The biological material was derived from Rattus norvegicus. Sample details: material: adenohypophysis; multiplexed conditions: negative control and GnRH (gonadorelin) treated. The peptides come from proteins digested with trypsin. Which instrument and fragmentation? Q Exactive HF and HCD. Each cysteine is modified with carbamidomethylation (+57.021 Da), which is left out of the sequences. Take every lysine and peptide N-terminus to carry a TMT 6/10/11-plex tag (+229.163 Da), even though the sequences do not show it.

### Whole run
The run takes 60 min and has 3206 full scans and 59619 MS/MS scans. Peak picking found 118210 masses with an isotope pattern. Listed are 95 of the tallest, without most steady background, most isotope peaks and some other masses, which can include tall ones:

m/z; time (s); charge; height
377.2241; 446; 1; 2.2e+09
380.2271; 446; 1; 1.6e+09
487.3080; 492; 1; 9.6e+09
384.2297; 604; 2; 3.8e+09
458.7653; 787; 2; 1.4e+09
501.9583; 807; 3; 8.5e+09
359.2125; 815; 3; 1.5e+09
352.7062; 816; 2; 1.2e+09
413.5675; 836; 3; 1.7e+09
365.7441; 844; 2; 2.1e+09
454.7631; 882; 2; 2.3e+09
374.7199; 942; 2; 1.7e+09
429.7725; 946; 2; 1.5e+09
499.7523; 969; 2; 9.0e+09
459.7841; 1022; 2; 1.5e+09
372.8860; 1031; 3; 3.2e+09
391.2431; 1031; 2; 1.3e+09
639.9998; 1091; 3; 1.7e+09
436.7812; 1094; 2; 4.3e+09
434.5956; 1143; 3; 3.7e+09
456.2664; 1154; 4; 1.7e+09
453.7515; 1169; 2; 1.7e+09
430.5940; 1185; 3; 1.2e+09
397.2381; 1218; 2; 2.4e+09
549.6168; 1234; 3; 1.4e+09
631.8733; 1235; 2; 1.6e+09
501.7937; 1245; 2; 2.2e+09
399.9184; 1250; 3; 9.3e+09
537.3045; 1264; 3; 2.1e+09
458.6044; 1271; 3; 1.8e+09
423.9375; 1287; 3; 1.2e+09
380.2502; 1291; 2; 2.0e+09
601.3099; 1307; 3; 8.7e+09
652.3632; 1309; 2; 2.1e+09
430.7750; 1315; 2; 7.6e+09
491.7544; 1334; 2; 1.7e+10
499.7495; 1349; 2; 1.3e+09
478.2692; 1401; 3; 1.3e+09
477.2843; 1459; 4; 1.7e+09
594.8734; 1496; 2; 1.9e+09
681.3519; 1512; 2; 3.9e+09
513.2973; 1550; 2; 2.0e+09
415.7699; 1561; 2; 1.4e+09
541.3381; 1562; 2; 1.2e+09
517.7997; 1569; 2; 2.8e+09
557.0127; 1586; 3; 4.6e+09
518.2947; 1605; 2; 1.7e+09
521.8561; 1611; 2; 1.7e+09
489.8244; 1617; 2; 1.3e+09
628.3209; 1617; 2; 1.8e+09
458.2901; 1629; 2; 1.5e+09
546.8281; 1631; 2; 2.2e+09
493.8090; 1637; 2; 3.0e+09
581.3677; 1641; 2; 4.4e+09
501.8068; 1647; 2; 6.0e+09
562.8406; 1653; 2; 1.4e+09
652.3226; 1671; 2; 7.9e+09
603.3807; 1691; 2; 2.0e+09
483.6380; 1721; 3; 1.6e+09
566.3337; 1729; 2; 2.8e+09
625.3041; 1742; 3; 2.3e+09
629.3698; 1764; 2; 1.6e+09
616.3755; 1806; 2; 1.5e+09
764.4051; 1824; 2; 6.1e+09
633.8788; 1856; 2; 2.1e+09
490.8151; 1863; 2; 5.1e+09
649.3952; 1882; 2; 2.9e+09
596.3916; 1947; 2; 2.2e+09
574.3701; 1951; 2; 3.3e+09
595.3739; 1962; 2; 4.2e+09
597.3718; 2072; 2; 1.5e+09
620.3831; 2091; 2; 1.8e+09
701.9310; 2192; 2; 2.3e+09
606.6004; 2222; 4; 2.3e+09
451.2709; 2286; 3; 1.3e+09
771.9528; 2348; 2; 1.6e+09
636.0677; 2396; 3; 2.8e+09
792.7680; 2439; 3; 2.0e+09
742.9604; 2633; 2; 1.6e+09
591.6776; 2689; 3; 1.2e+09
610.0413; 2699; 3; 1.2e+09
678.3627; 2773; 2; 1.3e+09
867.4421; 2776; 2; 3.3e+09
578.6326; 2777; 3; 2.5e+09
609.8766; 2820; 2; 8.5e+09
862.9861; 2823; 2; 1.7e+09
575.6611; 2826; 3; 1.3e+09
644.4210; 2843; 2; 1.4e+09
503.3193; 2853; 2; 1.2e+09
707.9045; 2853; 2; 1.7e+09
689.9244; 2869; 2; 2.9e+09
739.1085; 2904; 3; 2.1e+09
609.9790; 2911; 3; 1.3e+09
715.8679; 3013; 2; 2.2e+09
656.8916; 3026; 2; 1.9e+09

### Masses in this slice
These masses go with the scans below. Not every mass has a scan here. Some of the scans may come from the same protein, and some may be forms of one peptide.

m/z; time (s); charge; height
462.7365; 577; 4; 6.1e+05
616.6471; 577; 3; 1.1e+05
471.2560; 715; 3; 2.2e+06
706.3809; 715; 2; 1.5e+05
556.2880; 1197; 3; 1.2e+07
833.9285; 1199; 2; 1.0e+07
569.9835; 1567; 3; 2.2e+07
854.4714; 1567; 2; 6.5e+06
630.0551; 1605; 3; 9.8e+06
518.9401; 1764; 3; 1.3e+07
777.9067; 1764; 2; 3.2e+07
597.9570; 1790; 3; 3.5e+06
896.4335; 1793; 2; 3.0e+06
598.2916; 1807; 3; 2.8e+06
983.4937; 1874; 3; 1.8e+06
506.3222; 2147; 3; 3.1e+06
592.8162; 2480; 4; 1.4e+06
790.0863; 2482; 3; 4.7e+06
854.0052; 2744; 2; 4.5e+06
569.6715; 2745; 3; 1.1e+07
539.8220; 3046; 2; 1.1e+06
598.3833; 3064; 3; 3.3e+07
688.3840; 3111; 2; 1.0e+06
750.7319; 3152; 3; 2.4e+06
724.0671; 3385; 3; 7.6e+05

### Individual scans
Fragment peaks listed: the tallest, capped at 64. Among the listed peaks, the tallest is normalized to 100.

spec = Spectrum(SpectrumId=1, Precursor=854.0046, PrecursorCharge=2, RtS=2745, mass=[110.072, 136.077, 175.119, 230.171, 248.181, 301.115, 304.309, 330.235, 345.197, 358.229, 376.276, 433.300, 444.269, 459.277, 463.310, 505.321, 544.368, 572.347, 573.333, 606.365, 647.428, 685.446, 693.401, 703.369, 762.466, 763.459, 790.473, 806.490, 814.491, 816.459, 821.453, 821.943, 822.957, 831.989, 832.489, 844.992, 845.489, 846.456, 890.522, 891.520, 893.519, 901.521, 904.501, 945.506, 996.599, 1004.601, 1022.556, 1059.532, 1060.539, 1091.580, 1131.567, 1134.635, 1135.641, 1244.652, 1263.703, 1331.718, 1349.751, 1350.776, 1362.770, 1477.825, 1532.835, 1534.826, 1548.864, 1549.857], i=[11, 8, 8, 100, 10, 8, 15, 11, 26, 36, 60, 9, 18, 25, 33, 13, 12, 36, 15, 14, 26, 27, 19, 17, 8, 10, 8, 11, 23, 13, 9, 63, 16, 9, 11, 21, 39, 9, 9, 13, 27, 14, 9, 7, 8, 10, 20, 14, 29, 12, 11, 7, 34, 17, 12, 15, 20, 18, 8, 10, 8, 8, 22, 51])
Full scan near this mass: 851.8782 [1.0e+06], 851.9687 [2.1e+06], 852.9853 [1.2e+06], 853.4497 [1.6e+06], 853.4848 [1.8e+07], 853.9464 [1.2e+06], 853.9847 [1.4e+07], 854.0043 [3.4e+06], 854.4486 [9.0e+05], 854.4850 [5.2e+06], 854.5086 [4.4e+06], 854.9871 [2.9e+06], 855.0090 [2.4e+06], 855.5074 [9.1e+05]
Assigned peaks: 230.17 whole tag | 330.24 a(1) | 358.23 b(1) | 376.28 y(1) | 459.28 b(2) | 505.32 y(2) | 544.37 a(3) | 606.37 y(3) | 685.45 b(4) | 693.40 y(4) | 806.49 y(5) | 814.49 b(5) | 844.99 precursor-H2O²⁺ | 845.49 precursor-NH3²⁺ | 893.52 y(6) | 901.52 b(6) | 996.60 b(7)-H2O | 1022.56 y(7) | 1135.64 y(8) | 1331.72 b(10)
Best candidate: QTLLESLSTEK [0.99]

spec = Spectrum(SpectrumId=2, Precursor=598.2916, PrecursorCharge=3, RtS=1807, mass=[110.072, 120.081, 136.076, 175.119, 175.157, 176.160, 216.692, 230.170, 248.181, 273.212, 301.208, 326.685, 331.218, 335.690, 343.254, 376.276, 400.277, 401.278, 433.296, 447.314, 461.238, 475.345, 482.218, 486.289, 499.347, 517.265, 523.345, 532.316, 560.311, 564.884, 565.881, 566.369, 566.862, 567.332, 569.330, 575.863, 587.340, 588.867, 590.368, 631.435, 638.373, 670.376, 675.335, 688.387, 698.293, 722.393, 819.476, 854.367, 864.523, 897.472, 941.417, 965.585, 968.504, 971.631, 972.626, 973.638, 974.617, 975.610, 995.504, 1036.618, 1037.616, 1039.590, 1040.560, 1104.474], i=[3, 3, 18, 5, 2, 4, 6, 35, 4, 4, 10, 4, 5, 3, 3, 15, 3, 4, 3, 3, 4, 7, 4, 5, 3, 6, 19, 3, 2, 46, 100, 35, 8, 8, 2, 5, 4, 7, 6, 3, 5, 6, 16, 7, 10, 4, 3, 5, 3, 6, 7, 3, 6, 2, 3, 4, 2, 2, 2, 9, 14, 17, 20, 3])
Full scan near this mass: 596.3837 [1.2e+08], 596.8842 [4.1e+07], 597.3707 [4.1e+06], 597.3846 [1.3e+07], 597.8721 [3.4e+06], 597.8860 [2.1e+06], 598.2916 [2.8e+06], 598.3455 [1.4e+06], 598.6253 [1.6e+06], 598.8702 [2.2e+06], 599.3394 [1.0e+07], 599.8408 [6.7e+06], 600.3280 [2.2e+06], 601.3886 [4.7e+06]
Assigned peaks: 120.08 F immonium | 136.08 Y immonium | 175.12 y(1) | 230.17 whole tag | 273.21 a(1) | 301.21 b(1) | 482.22 y(3) | 486.29 b(3) | 569.33 b(4)-H2O | 587.34 b(4) | 670.38 b(5)-H2O | 688.39 b(5) | 698.29 y(5) | 941.42 y(8) | 995.50 b(8) | 1104.47 y(9)
Best candidate: AGQTTYSGVTDCFR as its M+1 isotope [0.99]

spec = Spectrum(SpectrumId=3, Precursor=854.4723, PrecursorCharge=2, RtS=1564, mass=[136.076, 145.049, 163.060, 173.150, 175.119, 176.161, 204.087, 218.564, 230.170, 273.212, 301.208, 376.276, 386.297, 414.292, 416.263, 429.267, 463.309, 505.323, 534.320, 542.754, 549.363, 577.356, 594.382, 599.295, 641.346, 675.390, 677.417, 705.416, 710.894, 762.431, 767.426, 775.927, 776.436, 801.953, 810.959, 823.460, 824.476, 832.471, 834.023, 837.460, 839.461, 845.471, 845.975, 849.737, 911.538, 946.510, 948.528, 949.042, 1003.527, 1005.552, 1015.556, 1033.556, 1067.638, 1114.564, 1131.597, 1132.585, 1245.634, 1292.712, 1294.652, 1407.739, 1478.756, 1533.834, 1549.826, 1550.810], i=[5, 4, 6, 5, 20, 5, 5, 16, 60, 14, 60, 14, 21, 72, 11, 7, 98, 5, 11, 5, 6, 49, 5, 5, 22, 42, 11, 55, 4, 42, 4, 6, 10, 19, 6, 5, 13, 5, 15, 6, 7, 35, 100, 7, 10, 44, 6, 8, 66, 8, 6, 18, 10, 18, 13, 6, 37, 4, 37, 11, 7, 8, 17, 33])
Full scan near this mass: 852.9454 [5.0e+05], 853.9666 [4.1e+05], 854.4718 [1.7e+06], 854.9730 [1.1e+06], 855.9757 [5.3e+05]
Assigned peaks: 136.08 Y immonium | 230.17 whole tag | 273.21 a(1) | 301.21 b(1) | 386.30 a(2) | 414.29 b(2) | 463.31 y(2) | 549.36 a(3) | 577.36 b(3) | 675.39 y(4) | 677.42 a(4) | 705.42 b(4) | 762.43 b(5) | 801.95 b(11)²⁺ | 845.47 precursor-H2O²⁺ | 1003.53 y(8) | 1033.56 b(8) | 1114.56 y(9)-NH3 | 1131.60 y(9) | 1245.63 b(10) | 1294.65 y(10) | 1407.74 y(11)
Best candidate: AIYQGPSSPDKS [0.99]

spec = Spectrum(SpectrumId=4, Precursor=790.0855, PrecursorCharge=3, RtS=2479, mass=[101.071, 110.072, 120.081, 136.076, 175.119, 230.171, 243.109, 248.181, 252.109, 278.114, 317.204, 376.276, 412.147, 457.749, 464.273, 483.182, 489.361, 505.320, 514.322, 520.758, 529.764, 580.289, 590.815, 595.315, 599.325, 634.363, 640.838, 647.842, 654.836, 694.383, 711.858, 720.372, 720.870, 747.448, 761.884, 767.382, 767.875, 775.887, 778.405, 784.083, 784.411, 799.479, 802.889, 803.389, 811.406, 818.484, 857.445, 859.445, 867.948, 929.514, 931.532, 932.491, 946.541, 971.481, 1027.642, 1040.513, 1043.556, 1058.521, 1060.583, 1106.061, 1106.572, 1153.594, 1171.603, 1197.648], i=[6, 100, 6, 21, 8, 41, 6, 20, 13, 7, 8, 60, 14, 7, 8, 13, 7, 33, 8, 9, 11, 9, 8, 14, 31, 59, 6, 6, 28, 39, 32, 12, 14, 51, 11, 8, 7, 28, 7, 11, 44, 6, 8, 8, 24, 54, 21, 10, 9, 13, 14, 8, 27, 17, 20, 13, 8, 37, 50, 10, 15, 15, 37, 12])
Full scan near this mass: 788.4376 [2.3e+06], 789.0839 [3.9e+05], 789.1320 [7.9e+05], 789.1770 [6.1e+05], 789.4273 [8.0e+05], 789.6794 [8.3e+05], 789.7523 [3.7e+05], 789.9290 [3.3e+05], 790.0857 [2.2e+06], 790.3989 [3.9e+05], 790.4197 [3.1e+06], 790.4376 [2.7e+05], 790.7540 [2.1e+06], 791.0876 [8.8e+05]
Assigned peaks: 101.07 Q immonium | 110.07 H immonium | 120.08 F immonium | 136.08 Y immonium | 230.17 whole tag | 243.11 int NQ | 252.11 int HN | 278.11 int YN | 317.20 b(1) | 376.28 y(1) | 464.27 b(2) | 505.32 y(2) | 590.82 y(8)-NH3²⁺ | 595.32 b(3) | 599.33 y(8)²⁺ | 634.36 y(3) | 654.84 b(9)²⁺ | 694.38 b(4) | 711.86 b(10)²⁺ | 747.45 y(4) | 775.89 b(11)²⁺ | 784.08 precursor-H2O³⁺ | 784.41 precursor-NH3³⁺ | 802.89 b(12)-NH3²⁺ | 803.39 b(12)-NH3²⁺ 13C | 811.41 b(12)²⁺ | 818.48 y(5) | 857.45 b(5) | 867.95 b(13)²⁺ | 929.51 y(6)-NH3 | 946.54 y(6) | 971.48 b(6) | 1040.51 b(7)-H2O | 1043.56 y(7)-NH3 | 1058.52 b(7) | 1060.58 y(7) | 1153.59 b(8)-H2O | 1171.60 b(8) | 1197.65 y(8)
Best candidate: SFMVYNSLHNQAIEEK [0.99]

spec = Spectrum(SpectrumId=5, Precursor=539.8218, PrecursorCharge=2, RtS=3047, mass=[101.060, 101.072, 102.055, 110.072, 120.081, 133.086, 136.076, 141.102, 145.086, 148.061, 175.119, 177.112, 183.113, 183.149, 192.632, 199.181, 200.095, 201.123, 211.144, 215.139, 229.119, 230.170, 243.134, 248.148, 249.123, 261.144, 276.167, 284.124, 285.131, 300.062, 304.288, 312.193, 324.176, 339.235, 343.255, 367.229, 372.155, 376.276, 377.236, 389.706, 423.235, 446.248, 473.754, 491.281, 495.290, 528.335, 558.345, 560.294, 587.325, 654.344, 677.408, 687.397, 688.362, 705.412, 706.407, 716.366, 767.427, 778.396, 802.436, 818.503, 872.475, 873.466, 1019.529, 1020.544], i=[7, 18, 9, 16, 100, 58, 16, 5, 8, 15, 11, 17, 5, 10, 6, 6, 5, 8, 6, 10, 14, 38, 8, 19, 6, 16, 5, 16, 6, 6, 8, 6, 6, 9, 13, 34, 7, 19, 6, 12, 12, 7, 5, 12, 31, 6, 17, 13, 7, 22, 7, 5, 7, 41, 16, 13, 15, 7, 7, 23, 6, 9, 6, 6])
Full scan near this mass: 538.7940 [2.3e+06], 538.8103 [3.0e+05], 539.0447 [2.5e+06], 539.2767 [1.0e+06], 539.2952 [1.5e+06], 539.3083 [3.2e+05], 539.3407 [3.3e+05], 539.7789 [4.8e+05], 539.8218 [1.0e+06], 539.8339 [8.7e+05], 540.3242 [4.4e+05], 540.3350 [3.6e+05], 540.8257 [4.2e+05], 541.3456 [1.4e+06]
Assigned peaks: no assignments
Best candidate: no reliable match

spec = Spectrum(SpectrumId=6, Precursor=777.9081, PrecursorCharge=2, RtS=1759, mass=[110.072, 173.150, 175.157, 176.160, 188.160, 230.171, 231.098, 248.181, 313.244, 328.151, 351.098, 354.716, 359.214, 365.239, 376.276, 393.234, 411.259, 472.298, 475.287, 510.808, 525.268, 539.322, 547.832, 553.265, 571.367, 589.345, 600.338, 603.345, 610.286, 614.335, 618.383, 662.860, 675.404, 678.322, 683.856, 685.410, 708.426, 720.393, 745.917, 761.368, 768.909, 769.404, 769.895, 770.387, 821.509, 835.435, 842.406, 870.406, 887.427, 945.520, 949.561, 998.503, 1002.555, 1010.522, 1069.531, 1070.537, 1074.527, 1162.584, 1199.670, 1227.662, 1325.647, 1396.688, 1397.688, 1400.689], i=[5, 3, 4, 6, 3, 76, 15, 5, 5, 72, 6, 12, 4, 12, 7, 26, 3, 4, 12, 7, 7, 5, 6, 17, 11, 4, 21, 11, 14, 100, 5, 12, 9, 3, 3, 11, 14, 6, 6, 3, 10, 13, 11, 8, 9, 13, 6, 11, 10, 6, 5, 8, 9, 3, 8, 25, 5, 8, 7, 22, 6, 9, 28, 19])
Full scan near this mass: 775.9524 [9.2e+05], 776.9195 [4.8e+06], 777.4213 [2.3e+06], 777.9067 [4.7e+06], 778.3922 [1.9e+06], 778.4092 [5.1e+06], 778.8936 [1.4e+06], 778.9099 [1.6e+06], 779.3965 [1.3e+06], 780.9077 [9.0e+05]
Assigned peaks: 230.17 whole tag | 231.10 y(2) | 328.15 y(3) | 365.24 a(1) | 393.23 b(1) | 525.27 a(2) | 553.27 b(2) | 610.29 b(3) | 614.34 b(6)²⁺ | 618.38 int PYK | 662.86 b(7)²⁺ | 675.40 int GPYK | 685.41 y(4) | 842.41 a(5) | 870.41 b(5) | 945.52 y(6) | 1002.56 y(7) | 1162.58 y(8) | 1199.67 a(6) | 1227.66 b(6)
Best candidate: YCGPYKPPD [0.99]

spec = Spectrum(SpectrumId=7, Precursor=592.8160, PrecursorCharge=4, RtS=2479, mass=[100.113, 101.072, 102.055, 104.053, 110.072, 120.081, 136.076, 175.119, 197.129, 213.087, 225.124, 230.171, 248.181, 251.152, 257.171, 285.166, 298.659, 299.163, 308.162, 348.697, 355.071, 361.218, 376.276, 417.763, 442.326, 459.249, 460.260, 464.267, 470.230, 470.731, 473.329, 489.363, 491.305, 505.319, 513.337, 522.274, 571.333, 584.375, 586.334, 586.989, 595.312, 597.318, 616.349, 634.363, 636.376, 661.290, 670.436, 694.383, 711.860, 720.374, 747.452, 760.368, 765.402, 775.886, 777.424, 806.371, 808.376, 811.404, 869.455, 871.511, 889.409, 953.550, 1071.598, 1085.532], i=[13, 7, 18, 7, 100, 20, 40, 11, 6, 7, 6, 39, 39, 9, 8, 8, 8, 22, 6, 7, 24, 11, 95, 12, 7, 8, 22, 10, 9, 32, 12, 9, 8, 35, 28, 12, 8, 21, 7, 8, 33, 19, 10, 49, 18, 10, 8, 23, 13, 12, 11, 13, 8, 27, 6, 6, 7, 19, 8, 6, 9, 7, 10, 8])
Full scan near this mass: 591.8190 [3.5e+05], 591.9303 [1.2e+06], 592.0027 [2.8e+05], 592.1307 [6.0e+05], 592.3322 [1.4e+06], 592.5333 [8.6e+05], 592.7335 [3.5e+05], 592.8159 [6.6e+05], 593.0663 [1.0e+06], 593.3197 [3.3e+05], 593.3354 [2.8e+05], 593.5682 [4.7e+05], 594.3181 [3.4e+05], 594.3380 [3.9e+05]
Same neutral mass as scan 4, in a different charge state and at about the same time. Shared peaks include that scan's b(4), b(10)²⁺, b(11)²⁺, b(12)²⁺, y(1), y(2), y(3) and y(4).
Assigned peaks: 101.07 Q immonium | 102.06 E immonium | 104.05 M immonium | 110.07 H immonium | 120.08 F immonium | 136.08 Y immonium | 230.17 whole tag | 251.15 int LH | 376.28 y(1) | 464.27 b(2) | 505.32 y(2) | 595.31 b(3) | 616.35 y(3)-H2O | 634.36 y(3) | 694.38 b(4) | 711.86 b(10)²⁺ | 747.45 y(4) | 775.89 b(11)²⁺ | 811.40 b(12)²⁺
Best candidate: SFMVYNSLHNQAIEEK [0.99]

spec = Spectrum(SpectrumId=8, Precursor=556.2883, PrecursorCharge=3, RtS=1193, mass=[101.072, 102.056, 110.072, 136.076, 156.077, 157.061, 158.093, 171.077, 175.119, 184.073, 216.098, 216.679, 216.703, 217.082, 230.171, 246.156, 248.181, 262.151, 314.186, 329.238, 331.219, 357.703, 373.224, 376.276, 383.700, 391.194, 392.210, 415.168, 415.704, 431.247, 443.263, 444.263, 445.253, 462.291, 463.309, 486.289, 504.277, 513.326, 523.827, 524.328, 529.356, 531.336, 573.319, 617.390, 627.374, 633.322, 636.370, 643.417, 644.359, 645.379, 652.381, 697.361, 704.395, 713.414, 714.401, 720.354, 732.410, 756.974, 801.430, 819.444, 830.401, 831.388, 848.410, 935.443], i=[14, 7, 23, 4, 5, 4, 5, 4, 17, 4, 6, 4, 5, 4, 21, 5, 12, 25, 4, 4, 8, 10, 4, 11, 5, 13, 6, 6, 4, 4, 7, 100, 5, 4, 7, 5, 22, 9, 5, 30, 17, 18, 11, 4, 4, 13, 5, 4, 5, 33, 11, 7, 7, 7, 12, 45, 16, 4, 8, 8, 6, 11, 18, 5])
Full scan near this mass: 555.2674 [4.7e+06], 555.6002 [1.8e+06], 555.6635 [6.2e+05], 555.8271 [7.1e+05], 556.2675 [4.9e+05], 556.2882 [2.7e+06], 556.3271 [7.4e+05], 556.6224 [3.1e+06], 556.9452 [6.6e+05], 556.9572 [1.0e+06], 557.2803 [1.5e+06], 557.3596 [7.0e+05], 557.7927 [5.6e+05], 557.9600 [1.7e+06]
Assigned peaks: 101.07 Q immonium | 102.06 E immonium | 158.09 y(1)-NH3 | 175.12 y(1) | 216.10 int SQ | 217.08 int SE | 230.17 whole tag | 262.15 y(2) | 331.22 b(1) | 391.19 y(3) | 415.70 y(7)-H2O²⁺ | 504.28 y(4) | 513.33 b(3)-H2O | 531.34 b(3) | 627.37 b(4)-H2O | 633.32 y(5) | 645.38 b(4) | 714.40 b(5)-H2O | 720.35 y(6) | 732.41 b(5) | 801.43 b(6)-H2O | 819.44 b(6) | 830.40 y(7)-H2O | 831.39 y(7)-NH3 | 848.41 y(7) | 935.44 y(8)
Best candidate: TLSNSSQSELESR [0.99]

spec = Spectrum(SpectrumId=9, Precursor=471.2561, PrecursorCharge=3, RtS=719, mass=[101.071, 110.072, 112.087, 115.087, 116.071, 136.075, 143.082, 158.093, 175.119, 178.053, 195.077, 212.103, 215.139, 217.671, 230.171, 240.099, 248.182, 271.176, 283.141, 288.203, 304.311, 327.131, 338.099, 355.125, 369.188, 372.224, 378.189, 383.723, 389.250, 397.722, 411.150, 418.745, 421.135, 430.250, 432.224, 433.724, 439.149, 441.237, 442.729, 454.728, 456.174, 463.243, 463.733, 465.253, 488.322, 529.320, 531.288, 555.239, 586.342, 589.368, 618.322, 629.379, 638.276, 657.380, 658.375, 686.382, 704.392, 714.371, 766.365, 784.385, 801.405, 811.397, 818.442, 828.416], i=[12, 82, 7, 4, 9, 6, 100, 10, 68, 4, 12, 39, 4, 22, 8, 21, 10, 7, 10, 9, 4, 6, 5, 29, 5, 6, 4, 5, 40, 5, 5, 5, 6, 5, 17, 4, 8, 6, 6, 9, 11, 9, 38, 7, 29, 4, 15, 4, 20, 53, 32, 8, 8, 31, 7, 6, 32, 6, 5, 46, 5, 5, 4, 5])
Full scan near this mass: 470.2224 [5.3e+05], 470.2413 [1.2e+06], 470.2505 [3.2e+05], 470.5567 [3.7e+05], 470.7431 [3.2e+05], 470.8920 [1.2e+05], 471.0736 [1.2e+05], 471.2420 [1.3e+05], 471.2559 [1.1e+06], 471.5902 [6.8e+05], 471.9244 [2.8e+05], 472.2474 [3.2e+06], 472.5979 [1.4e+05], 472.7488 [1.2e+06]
Assigned peaks: 110.07 H immonium | 112.09 R-NH3 immonium | 158.09 y(1)-NH3 | 175.12 y(1) | 230.17 whole tag | 369.19 y(7)-H2O²⁺ | 378.19 y(7)²⁺ | 397.72 b(6)²⁺ | 430.25 b(2) | 432.22 y(4) | 441.24 b(7)²⁺ | 465.25 precursor-H2O³⁺ | 529.32 b(3) | 531.29 y(5) | 586.34 b(4) | 618.32 y(6) | 629.38 a(5) | 657.38 b(5)
Best candidate: EAVGAHSVAADR [0.99]

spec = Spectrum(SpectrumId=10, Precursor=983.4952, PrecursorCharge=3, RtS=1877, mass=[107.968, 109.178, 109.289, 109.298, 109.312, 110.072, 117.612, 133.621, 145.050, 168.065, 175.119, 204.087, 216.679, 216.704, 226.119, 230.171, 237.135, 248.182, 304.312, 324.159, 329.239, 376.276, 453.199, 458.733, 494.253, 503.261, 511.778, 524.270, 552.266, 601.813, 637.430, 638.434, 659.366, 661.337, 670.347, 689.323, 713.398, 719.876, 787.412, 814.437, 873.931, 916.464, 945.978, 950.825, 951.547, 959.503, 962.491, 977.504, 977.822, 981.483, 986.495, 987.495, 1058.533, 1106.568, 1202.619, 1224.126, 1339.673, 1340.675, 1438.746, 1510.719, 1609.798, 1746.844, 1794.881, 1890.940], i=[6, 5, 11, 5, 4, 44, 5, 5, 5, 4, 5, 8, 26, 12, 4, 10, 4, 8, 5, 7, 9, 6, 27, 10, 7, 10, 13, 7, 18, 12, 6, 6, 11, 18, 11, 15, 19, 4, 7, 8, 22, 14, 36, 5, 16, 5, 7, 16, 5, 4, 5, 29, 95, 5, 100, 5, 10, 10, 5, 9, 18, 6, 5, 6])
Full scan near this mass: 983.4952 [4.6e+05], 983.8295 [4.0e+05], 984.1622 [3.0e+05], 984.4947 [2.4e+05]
Assigned peaks: 110.07 H immonium | 175.12 y(1) | 226.12 int PQ | 230.17 whole tag | 237.14 int VH | 324.16 int PPE | 329.24 b(1) | 453.20 int PPEE | 503.26 y(5) | 552.27 int PPEEV | 601.81 y(11)²⁺ | 659.37 b(4) | 661.34 y(12)-H2O²⁺ | 670.35 y(12)²⁺ | 689.32 int PPEEVH | 713.40 y(7) | 719.88 y(13)²⁺ | 787.41 b(5) | 814.44 y(8) | 873.93 b(14)²⁺ | 916.46 b(6) | 945.98 y(17)²⁺ | 959.50 y(9)-H2O | 977.50 y(9) | 977.82 precursor-NH3³⁺ | 981.48 y(18)²⁺ | 986.50 b(16)²⁺ | 987.50 b(7) | 1058.53 b(8) | 1202.62 y(11) | 1339.67 y(12) | 1340.68 y(12) 13C | 1438.75 y(13) | 1510.72 b(12) | 1609.80 b(13) | 1746.84 b(14) | 1890.94 y(17)
Best candidate: VSNEQEAAPPEEVHPQYTPLPSGSR [0.99]

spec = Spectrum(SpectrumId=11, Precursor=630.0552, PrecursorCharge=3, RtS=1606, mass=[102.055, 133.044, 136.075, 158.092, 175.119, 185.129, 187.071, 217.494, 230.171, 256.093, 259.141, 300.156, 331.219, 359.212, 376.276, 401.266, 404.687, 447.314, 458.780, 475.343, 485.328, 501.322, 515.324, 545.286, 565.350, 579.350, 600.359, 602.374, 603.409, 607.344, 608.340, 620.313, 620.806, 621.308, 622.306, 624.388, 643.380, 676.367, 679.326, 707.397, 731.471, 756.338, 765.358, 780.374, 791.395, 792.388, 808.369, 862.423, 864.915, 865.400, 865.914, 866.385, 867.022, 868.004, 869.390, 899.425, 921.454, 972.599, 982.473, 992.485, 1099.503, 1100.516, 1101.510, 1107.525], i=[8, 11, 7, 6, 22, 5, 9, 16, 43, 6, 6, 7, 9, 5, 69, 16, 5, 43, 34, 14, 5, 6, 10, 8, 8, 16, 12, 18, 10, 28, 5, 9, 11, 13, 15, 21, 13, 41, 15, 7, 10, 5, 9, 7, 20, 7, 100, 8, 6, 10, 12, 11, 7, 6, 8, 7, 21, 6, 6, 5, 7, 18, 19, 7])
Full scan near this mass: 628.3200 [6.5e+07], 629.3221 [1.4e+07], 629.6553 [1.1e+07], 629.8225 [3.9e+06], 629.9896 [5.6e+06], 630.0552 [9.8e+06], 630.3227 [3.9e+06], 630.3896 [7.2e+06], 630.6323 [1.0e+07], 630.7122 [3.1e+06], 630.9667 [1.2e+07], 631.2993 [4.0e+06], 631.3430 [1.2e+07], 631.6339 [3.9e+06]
Assigned peaks: 230.17 whole tag | 376.28 y(1) | 401.27 b(3)²⁺ | 458.78 b(4)²⁺ | 475.34 y(2) | 515.32 b(5)²⁺ | 579.35 b(6)²⁺ | 603.41 y(3) | 624.39 precursor-NH3³⁺ | 643.38 b(7)²⁺ | 707.40 b(8)²⁺ | 731.47 y(4) | 972.60 y(6)
Best candidate: KVDDLQQQVK [0.99]

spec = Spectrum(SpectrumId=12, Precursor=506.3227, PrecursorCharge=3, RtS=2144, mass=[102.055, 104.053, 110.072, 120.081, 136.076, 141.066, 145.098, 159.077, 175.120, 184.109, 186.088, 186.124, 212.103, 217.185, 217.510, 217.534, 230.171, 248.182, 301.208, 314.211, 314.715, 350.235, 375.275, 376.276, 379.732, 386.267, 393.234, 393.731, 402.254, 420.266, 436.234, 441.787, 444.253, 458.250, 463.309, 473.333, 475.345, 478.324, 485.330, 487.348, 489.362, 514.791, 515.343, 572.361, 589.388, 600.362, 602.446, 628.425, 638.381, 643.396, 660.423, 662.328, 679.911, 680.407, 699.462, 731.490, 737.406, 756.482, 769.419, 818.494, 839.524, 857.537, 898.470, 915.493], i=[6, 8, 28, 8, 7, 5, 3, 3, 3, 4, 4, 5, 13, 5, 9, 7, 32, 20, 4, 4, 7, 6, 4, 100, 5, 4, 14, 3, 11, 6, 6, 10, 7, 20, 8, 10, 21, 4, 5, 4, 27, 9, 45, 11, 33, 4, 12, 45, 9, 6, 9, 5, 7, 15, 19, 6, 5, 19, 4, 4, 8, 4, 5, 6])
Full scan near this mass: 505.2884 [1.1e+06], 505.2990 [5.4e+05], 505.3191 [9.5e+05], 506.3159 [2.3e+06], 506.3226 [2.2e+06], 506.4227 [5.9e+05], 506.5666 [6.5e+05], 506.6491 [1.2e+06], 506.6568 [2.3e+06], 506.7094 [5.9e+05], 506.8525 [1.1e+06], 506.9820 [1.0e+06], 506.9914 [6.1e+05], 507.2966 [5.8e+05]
Assigned peaks: 141.07 int GT-H2O | 159.08 int GT | 186.09 int AN | 230.17 whole tag | 301.21 b(1) | 376.28 y(1) | 402.25 b(2) | 475.35 y(2) | 487.35 a(3) | 515.34 b(3) | 572.36 y(3)-NH3 | 589.39 y(3) | 600.36 y(10)-NH3²⁺ | 628.43 b(4) | 643.40 y(4)-NH3 | 660.42 y(4) | 699.46 b(5) | 756.48 b(6) | 818.49 y(6) | 839.52 b(7)-H2O | 857.54 b(7)
Best candidate: ATIIAGTANVK [0.99]

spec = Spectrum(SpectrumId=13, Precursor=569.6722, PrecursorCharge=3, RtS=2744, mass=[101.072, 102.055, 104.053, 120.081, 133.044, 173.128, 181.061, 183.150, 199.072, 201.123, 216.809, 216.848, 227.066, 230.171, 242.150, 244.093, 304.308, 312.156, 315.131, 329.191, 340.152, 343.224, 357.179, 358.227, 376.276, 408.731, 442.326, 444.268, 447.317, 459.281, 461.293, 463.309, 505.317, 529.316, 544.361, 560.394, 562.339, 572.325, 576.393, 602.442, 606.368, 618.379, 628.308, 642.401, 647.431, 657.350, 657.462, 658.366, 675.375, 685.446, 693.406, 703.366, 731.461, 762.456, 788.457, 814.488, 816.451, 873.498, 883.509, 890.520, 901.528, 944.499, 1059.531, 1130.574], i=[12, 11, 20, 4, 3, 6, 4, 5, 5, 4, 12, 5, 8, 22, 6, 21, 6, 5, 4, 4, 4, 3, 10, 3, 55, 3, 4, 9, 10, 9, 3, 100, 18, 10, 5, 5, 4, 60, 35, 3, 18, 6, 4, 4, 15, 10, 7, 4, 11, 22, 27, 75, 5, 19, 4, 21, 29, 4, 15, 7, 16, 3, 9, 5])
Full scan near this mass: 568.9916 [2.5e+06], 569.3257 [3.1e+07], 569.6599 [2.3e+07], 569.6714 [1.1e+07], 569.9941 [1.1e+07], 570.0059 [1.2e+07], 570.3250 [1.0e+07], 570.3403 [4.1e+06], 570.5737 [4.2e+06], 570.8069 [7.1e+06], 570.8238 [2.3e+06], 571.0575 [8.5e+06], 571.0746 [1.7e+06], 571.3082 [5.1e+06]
Same neutral mass as scan 1, in a different charge state and at about the same time. The peaks in common include that scan's b(2), b(4), b(5), b(6), y(1), y(2), y(3) and y(4).
Assigned peaks: 101.07 Q immonium | 102.06 E immonium | 230.17 whole tag | 358.23 b(1) | 376.28 y(1) | 459.28 b(2) | 505.32 y(2) | 544.36 a(3) | 606.37 y(3) | 675.38 y(4)-H2O | 685.45 b(4) | 693.41 y(4) | 788.46 y(5)-H2O | 814.49 b(5) | 883.51 b(6)-H2O | 901.53 b(6)
Best candidate: QTLLESLSTEK [0.99]

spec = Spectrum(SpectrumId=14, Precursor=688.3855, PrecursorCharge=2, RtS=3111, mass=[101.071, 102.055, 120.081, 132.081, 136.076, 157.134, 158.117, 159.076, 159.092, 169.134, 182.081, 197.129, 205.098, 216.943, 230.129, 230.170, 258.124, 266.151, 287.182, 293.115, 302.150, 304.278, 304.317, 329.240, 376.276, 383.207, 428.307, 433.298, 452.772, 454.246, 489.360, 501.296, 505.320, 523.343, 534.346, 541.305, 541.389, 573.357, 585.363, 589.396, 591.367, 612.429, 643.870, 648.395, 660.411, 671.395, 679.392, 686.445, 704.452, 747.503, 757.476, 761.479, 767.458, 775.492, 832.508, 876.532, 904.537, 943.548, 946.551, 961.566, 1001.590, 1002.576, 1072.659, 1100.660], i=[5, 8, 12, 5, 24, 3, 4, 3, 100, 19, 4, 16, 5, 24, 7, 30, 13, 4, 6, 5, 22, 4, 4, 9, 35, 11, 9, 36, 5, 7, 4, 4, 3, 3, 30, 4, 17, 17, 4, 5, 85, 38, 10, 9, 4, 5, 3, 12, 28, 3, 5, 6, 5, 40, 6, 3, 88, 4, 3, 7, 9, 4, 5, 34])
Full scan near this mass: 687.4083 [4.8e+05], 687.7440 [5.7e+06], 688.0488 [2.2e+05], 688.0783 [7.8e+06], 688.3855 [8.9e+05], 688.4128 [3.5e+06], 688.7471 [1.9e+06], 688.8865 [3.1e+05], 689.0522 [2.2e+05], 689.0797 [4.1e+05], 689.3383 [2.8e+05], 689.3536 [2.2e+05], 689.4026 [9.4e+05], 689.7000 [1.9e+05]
Assigned peaks: 101.07 Q immonium | 120.08 F immonium | 159.09 W immonium | 205.10 y(1) | 230.17 whole tag | 302.15 y(2) | 329.24 b(1) | 648.40 b(4) | 761.48 b(5) | 832.51 b(6) | 946.55 b(7)
Best candidate: VFTAIANQPW [0.65] / something else [0.35]

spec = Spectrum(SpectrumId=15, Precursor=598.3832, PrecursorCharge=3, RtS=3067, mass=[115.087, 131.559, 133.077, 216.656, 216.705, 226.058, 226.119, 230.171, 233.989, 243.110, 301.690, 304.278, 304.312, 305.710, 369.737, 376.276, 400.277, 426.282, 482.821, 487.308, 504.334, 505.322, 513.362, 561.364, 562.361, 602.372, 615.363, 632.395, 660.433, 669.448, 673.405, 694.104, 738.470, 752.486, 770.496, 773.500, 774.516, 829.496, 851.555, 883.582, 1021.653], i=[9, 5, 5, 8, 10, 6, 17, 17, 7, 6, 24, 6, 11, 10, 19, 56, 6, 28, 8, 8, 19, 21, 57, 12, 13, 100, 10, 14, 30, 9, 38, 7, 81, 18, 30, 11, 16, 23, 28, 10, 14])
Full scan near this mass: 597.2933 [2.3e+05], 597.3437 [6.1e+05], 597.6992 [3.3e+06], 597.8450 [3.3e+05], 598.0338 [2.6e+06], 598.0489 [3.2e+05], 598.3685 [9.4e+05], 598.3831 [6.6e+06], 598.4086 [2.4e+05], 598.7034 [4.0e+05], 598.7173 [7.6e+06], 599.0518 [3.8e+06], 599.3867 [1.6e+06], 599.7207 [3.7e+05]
Assigned peaks: 226.12 int PQ | 230.17 whole tag | 301.69 y(3)²⁺ | 376.28 y(1) | 400.28 b(2) | 487.31 y(2)-H2O | 505.32 y(2) | 513.36 b(3) | 602.37 y(3) | 673.41 y(4) | 738.47 b(5) | 829.50 y(6) | 851.56 b(6) | 1021.65 b(8)
Best candidate: GLIPQLIGVAPEK [0.50] / GLLPQLLGVAPEK [0.50]
Leucine and isoleucine cannot be told apart here.

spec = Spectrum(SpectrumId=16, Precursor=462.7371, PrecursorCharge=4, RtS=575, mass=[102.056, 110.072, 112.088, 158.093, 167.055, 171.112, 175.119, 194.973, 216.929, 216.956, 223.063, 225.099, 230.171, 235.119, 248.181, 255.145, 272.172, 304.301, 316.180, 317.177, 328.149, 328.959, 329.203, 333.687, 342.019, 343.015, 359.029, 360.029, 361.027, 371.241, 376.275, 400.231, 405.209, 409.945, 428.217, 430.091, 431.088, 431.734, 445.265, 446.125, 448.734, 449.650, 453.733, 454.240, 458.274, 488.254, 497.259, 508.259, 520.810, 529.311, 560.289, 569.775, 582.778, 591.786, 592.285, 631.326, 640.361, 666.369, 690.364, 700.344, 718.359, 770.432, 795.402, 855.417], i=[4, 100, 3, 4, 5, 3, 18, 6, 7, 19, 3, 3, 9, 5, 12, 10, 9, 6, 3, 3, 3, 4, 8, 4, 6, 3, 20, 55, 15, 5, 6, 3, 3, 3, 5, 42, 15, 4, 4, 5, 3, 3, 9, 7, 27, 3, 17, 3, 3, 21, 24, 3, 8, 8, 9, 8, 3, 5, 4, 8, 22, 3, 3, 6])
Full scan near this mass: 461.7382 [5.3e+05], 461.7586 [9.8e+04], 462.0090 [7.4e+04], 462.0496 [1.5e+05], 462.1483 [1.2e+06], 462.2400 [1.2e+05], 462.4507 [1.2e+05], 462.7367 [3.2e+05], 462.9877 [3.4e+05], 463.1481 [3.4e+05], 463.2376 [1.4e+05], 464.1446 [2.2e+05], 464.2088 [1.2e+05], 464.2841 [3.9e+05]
Assigned peaks: 102.06 E immonium | 110.07 H immonium | 112.09 R-NH3 immonium | 158.09 y(1)-NH3 | 175.12 y(1) | 225.10 int SH | 230.17 whole tag | 235.12 int HP | 255.15 y(2)-NH3 | 272.17 y(2) | 328.15 int PTE | 333.69 y(6)²⁺ | 371.24 y(3) | 428.22 b(7)²⁺ | 445.27 b(3) | 448.73 y(8)²⁺ | 458.27 y(4) | 488.25 y(9)-H2O²⁺ | 497.26 y(9)²⁺ | 529.31 y(5) | 560.29 b(4) | 582.78 b(10)-H2O²⁺ | 591.79 b(10)²⁺ | 592.29 b(10)²⁺ 13C | 631.33 b(5) | 666.37 y(6) | 690.36 a(6) | 700.34 b(6)-H2O | 718.36 b(6) | 855.42 b(7)
Best candidate: TGGDASHPTEHASVPR [0.99]

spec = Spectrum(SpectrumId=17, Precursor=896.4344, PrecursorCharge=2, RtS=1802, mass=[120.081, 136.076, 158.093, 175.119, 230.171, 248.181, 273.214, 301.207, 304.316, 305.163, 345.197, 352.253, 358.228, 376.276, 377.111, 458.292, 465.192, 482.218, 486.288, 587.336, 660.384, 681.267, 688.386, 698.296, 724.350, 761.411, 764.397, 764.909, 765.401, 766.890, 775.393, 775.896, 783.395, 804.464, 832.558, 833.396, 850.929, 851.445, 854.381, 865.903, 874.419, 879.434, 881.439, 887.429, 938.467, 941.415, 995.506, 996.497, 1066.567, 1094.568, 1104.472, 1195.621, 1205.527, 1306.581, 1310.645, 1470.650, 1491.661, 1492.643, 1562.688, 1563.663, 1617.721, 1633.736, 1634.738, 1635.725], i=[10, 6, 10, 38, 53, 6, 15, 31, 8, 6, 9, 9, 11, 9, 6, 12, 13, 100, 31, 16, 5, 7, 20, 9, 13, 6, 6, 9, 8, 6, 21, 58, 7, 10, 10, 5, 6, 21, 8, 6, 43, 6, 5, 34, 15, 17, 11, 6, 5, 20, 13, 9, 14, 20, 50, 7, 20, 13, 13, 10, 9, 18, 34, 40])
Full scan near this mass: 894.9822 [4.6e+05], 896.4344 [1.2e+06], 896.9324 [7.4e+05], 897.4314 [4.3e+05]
Assigned peaks: 120.08 F immonium | 136.08 Y immonium | 158.09 y(1)-NH3 | 175.12 y(1) | 230.17 whole tag | 273.21 a(1) | 301.21 b(1) | 305.16 y(2)-NH3 | 358.23 b(2) | 377.11 int TDC | 458.29 a(3) | 465.19 y(3)-NH3 | 482.22 y(3) | 486.29 b(3) | 587.34 b(4) | 660.38 a(5) | 681.27 y(5)-NH3 | 688.39 b(5) | 698.30 y(5) | 851.45 b(6) | 854.38 y(7) | 887.43 precursor-H2O²⁺ | 938.47 b(7) | 941.42 y(8) | 995.51 b(8) | 1066.57 a(9) | 1094.57 b(9) | 1104.47 y(9) | 1195.62 b(10) | 1205.53 y(10) | 1306.58 y(11) | 1310.65 b(11) | 1470.65 b(12) | 1491.66 y(13) | 1617.72 b(13)
Best candidate: AGQTTYSGVTDCFR [0.99]

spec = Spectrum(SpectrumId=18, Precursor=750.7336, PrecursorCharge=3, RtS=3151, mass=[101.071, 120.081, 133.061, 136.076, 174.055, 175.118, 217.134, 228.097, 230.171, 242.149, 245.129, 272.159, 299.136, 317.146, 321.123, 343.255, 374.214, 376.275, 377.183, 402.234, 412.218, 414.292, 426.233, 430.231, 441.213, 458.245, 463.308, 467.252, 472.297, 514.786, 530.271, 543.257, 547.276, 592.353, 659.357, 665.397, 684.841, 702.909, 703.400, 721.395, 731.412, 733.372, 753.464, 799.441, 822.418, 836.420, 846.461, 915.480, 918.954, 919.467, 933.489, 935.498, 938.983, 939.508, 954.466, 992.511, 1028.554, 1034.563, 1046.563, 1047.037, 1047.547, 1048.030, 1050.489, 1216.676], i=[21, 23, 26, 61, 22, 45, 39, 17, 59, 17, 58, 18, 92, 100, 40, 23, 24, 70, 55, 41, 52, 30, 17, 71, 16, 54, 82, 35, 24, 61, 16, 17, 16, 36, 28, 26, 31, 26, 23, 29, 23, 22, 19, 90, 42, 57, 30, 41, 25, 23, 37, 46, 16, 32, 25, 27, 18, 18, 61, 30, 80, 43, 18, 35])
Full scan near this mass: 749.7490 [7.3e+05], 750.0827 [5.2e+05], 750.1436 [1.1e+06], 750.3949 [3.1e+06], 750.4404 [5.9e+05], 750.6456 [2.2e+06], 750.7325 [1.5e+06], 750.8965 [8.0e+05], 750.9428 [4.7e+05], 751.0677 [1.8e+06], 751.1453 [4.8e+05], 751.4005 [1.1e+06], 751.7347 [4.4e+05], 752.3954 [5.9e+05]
Assigned peaks: 101.07 Q immonium | 120.08 F immonium | 175.12 y(1) | 230.17 whole tag | 343.26 b(1) | 374.21 y(3) | 414.29 b(2) | 684.84 y(12)²⁺ | 753.46 b(5) | 918.95 y(16)²⁺ | 954.47 y(17)²⁺ | 1050.49 y(9)-NH3
Best candidate: IAPLEEGMLPFNLAEAQR + a sodium ion in place of a proton (+21.982 Da) (site open) [0.25] / something else [0.75]

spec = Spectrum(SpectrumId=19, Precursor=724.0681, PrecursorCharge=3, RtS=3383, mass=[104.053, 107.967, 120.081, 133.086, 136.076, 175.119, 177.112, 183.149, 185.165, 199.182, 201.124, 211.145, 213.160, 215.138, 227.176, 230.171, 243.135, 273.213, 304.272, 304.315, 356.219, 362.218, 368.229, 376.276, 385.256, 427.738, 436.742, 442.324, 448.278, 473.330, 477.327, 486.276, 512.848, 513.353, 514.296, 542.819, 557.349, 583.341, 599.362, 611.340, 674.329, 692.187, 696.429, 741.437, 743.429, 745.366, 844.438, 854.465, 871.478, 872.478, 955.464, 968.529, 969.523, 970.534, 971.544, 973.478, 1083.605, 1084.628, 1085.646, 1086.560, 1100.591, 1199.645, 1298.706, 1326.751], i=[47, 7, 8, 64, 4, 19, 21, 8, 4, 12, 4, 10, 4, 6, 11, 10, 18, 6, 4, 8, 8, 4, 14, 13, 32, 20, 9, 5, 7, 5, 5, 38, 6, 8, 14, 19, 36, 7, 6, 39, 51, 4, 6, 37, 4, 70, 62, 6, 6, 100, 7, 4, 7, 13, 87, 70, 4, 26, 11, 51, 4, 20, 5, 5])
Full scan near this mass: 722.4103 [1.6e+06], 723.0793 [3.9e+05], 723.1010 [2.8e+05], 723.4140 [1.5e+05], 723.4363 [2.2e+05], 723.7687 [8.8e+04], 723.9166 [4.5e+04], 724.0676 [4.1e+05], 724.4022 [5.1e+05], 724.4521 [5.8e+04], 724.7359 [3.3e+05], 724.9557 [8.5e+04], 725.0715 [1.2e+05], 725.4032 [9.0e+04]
Assigned peaks: 104.05 M immonium | 175.12 y(1) | 183.15 int PI-CO | 185.17 int VI-CO | 199.18 int IL-CO | 211.15 int PI | 213.16 int VI | 215.14 int LE-CO | 227.18 int IL | 230.17 whole tag | 243.14 int LE | 356.22 int ILE | 368.23 y(3)-NH3 | 385.26 y(3) | 442.32 b(2) | 514.30 y(4) | 557.35 b(3) | 674.33 y(5) | 741.44 b(5) | 745.37 y(6) | 844.44 y(7) | 854.47 b(6)-H2O | 872.48 b(6) | 955.46 y(8)-H2O | 971.54 b(7) | 973.48 y(8) | 1084.63 b(8) | 1086.56 y(9) | 1199.65 y(10) | 1298.71 y(11) | 1326.75 b(10)
Best candidate: VLDPSMVILEVACEPIR [0.99]

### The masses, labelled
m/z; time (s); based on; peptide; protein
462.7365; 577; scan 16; TGGDASHPTEHASVPR; Golga5
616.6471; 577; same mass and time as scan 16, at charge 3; TGGDASHPTEHASVPR; Golga5
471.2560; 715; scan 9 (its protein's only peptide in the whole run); EAVGAHSVAADR; Crybg3 (rests on one peptide)
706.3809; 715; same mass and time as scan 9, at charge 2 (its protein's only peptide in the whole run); EAVGAHSVAADR; Crybg3 (rests on one peptide)
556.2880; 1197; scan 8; TLSNSSQSELESR; Golga5
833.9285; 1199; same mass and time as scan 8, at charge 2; TLSNSSQSELESR; Golga5
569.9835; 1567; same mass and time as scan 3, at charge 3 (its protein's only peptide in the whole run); AIYQGPSSPDKS; Comt (rests on one peptide)
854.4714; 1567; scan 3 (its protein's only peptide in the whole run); AIYQGPSSPDKS; Comt (rests on one peptide)
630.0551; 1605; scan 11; KVDDLQQQVK; Golga5
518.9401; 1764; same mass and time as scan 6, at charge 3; YCGPYKPPD; Aga
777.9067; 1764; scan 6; YCGPYKPPD; Aga
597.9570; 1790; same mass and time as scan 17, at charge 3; AGQTTYSGVTDCFR; Slc25a13
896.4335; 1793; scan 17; AGQTTYSGVTDCFR; Slc25a13
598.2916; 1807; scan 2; AGQTTYSGVTDCFR as its M+1 isotope; Slc25a13
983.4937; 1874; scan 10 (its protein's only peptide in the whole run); VSNEQEAAPPEEVHPQYTPLPSGSR; Lrmda (rests on one peptide)
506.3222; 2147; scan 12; ATIIAGTANVK; Golga5
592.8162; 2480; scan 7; SFMVYNSLHNQAIEEK; Aga
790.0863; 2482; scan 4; SFMVYNSLHNQAIEEK; Aga
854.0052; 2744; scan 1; QTLLESLSTEK; Golga5
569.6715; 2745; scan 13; QTLLESLSTEK; Golga5
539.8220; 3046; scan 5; unlabelled; -
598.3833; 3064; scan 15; GLIPQLIGVAPEK (I or L uncertain); Slc25a13 (or a close relative)
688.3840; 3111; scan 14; VFTAIANQPW (uncertain); Psmd5, if the peptide is right
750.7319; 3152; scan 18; IAPLEEGMLPFNLAEAQR with a sodium ion in place of a proton (+21.982 Da); the site is not settled (only a guess); Slc25a13, if the peptide is right
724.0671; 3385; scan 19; VLDPSMVILEVACEPIR; Anapc2

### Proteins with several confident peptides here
- Scans 1, 8, 11, 12, 13 and 16: 5 peptides of Golgin subfamily A member 5 (Golga5, Q3ZU82). These scans cover residues 75-85, 90-105, 403-412, 575-587 and 599-609 of its 728 residues.
- Scans 2, 15 and 17: 2 peptides of Electrogenic aspartate/glutamate antiporter SLC25A13, mitochondrial (Slc25a13, F1LZW6). These scans cover residues 394-406 and 555-568 of its 676 residues. 1 of the peptides could also come from a close relative. Scan 18 may belong here too.
- Scans 4, 6 and 7: 2 peptides of N(4)-(Beta-N-acetylglucosaminyl)-L-asparaginase (Aga, P30919). These scans cover residues 178-186 and 326-341 of its 345 residues.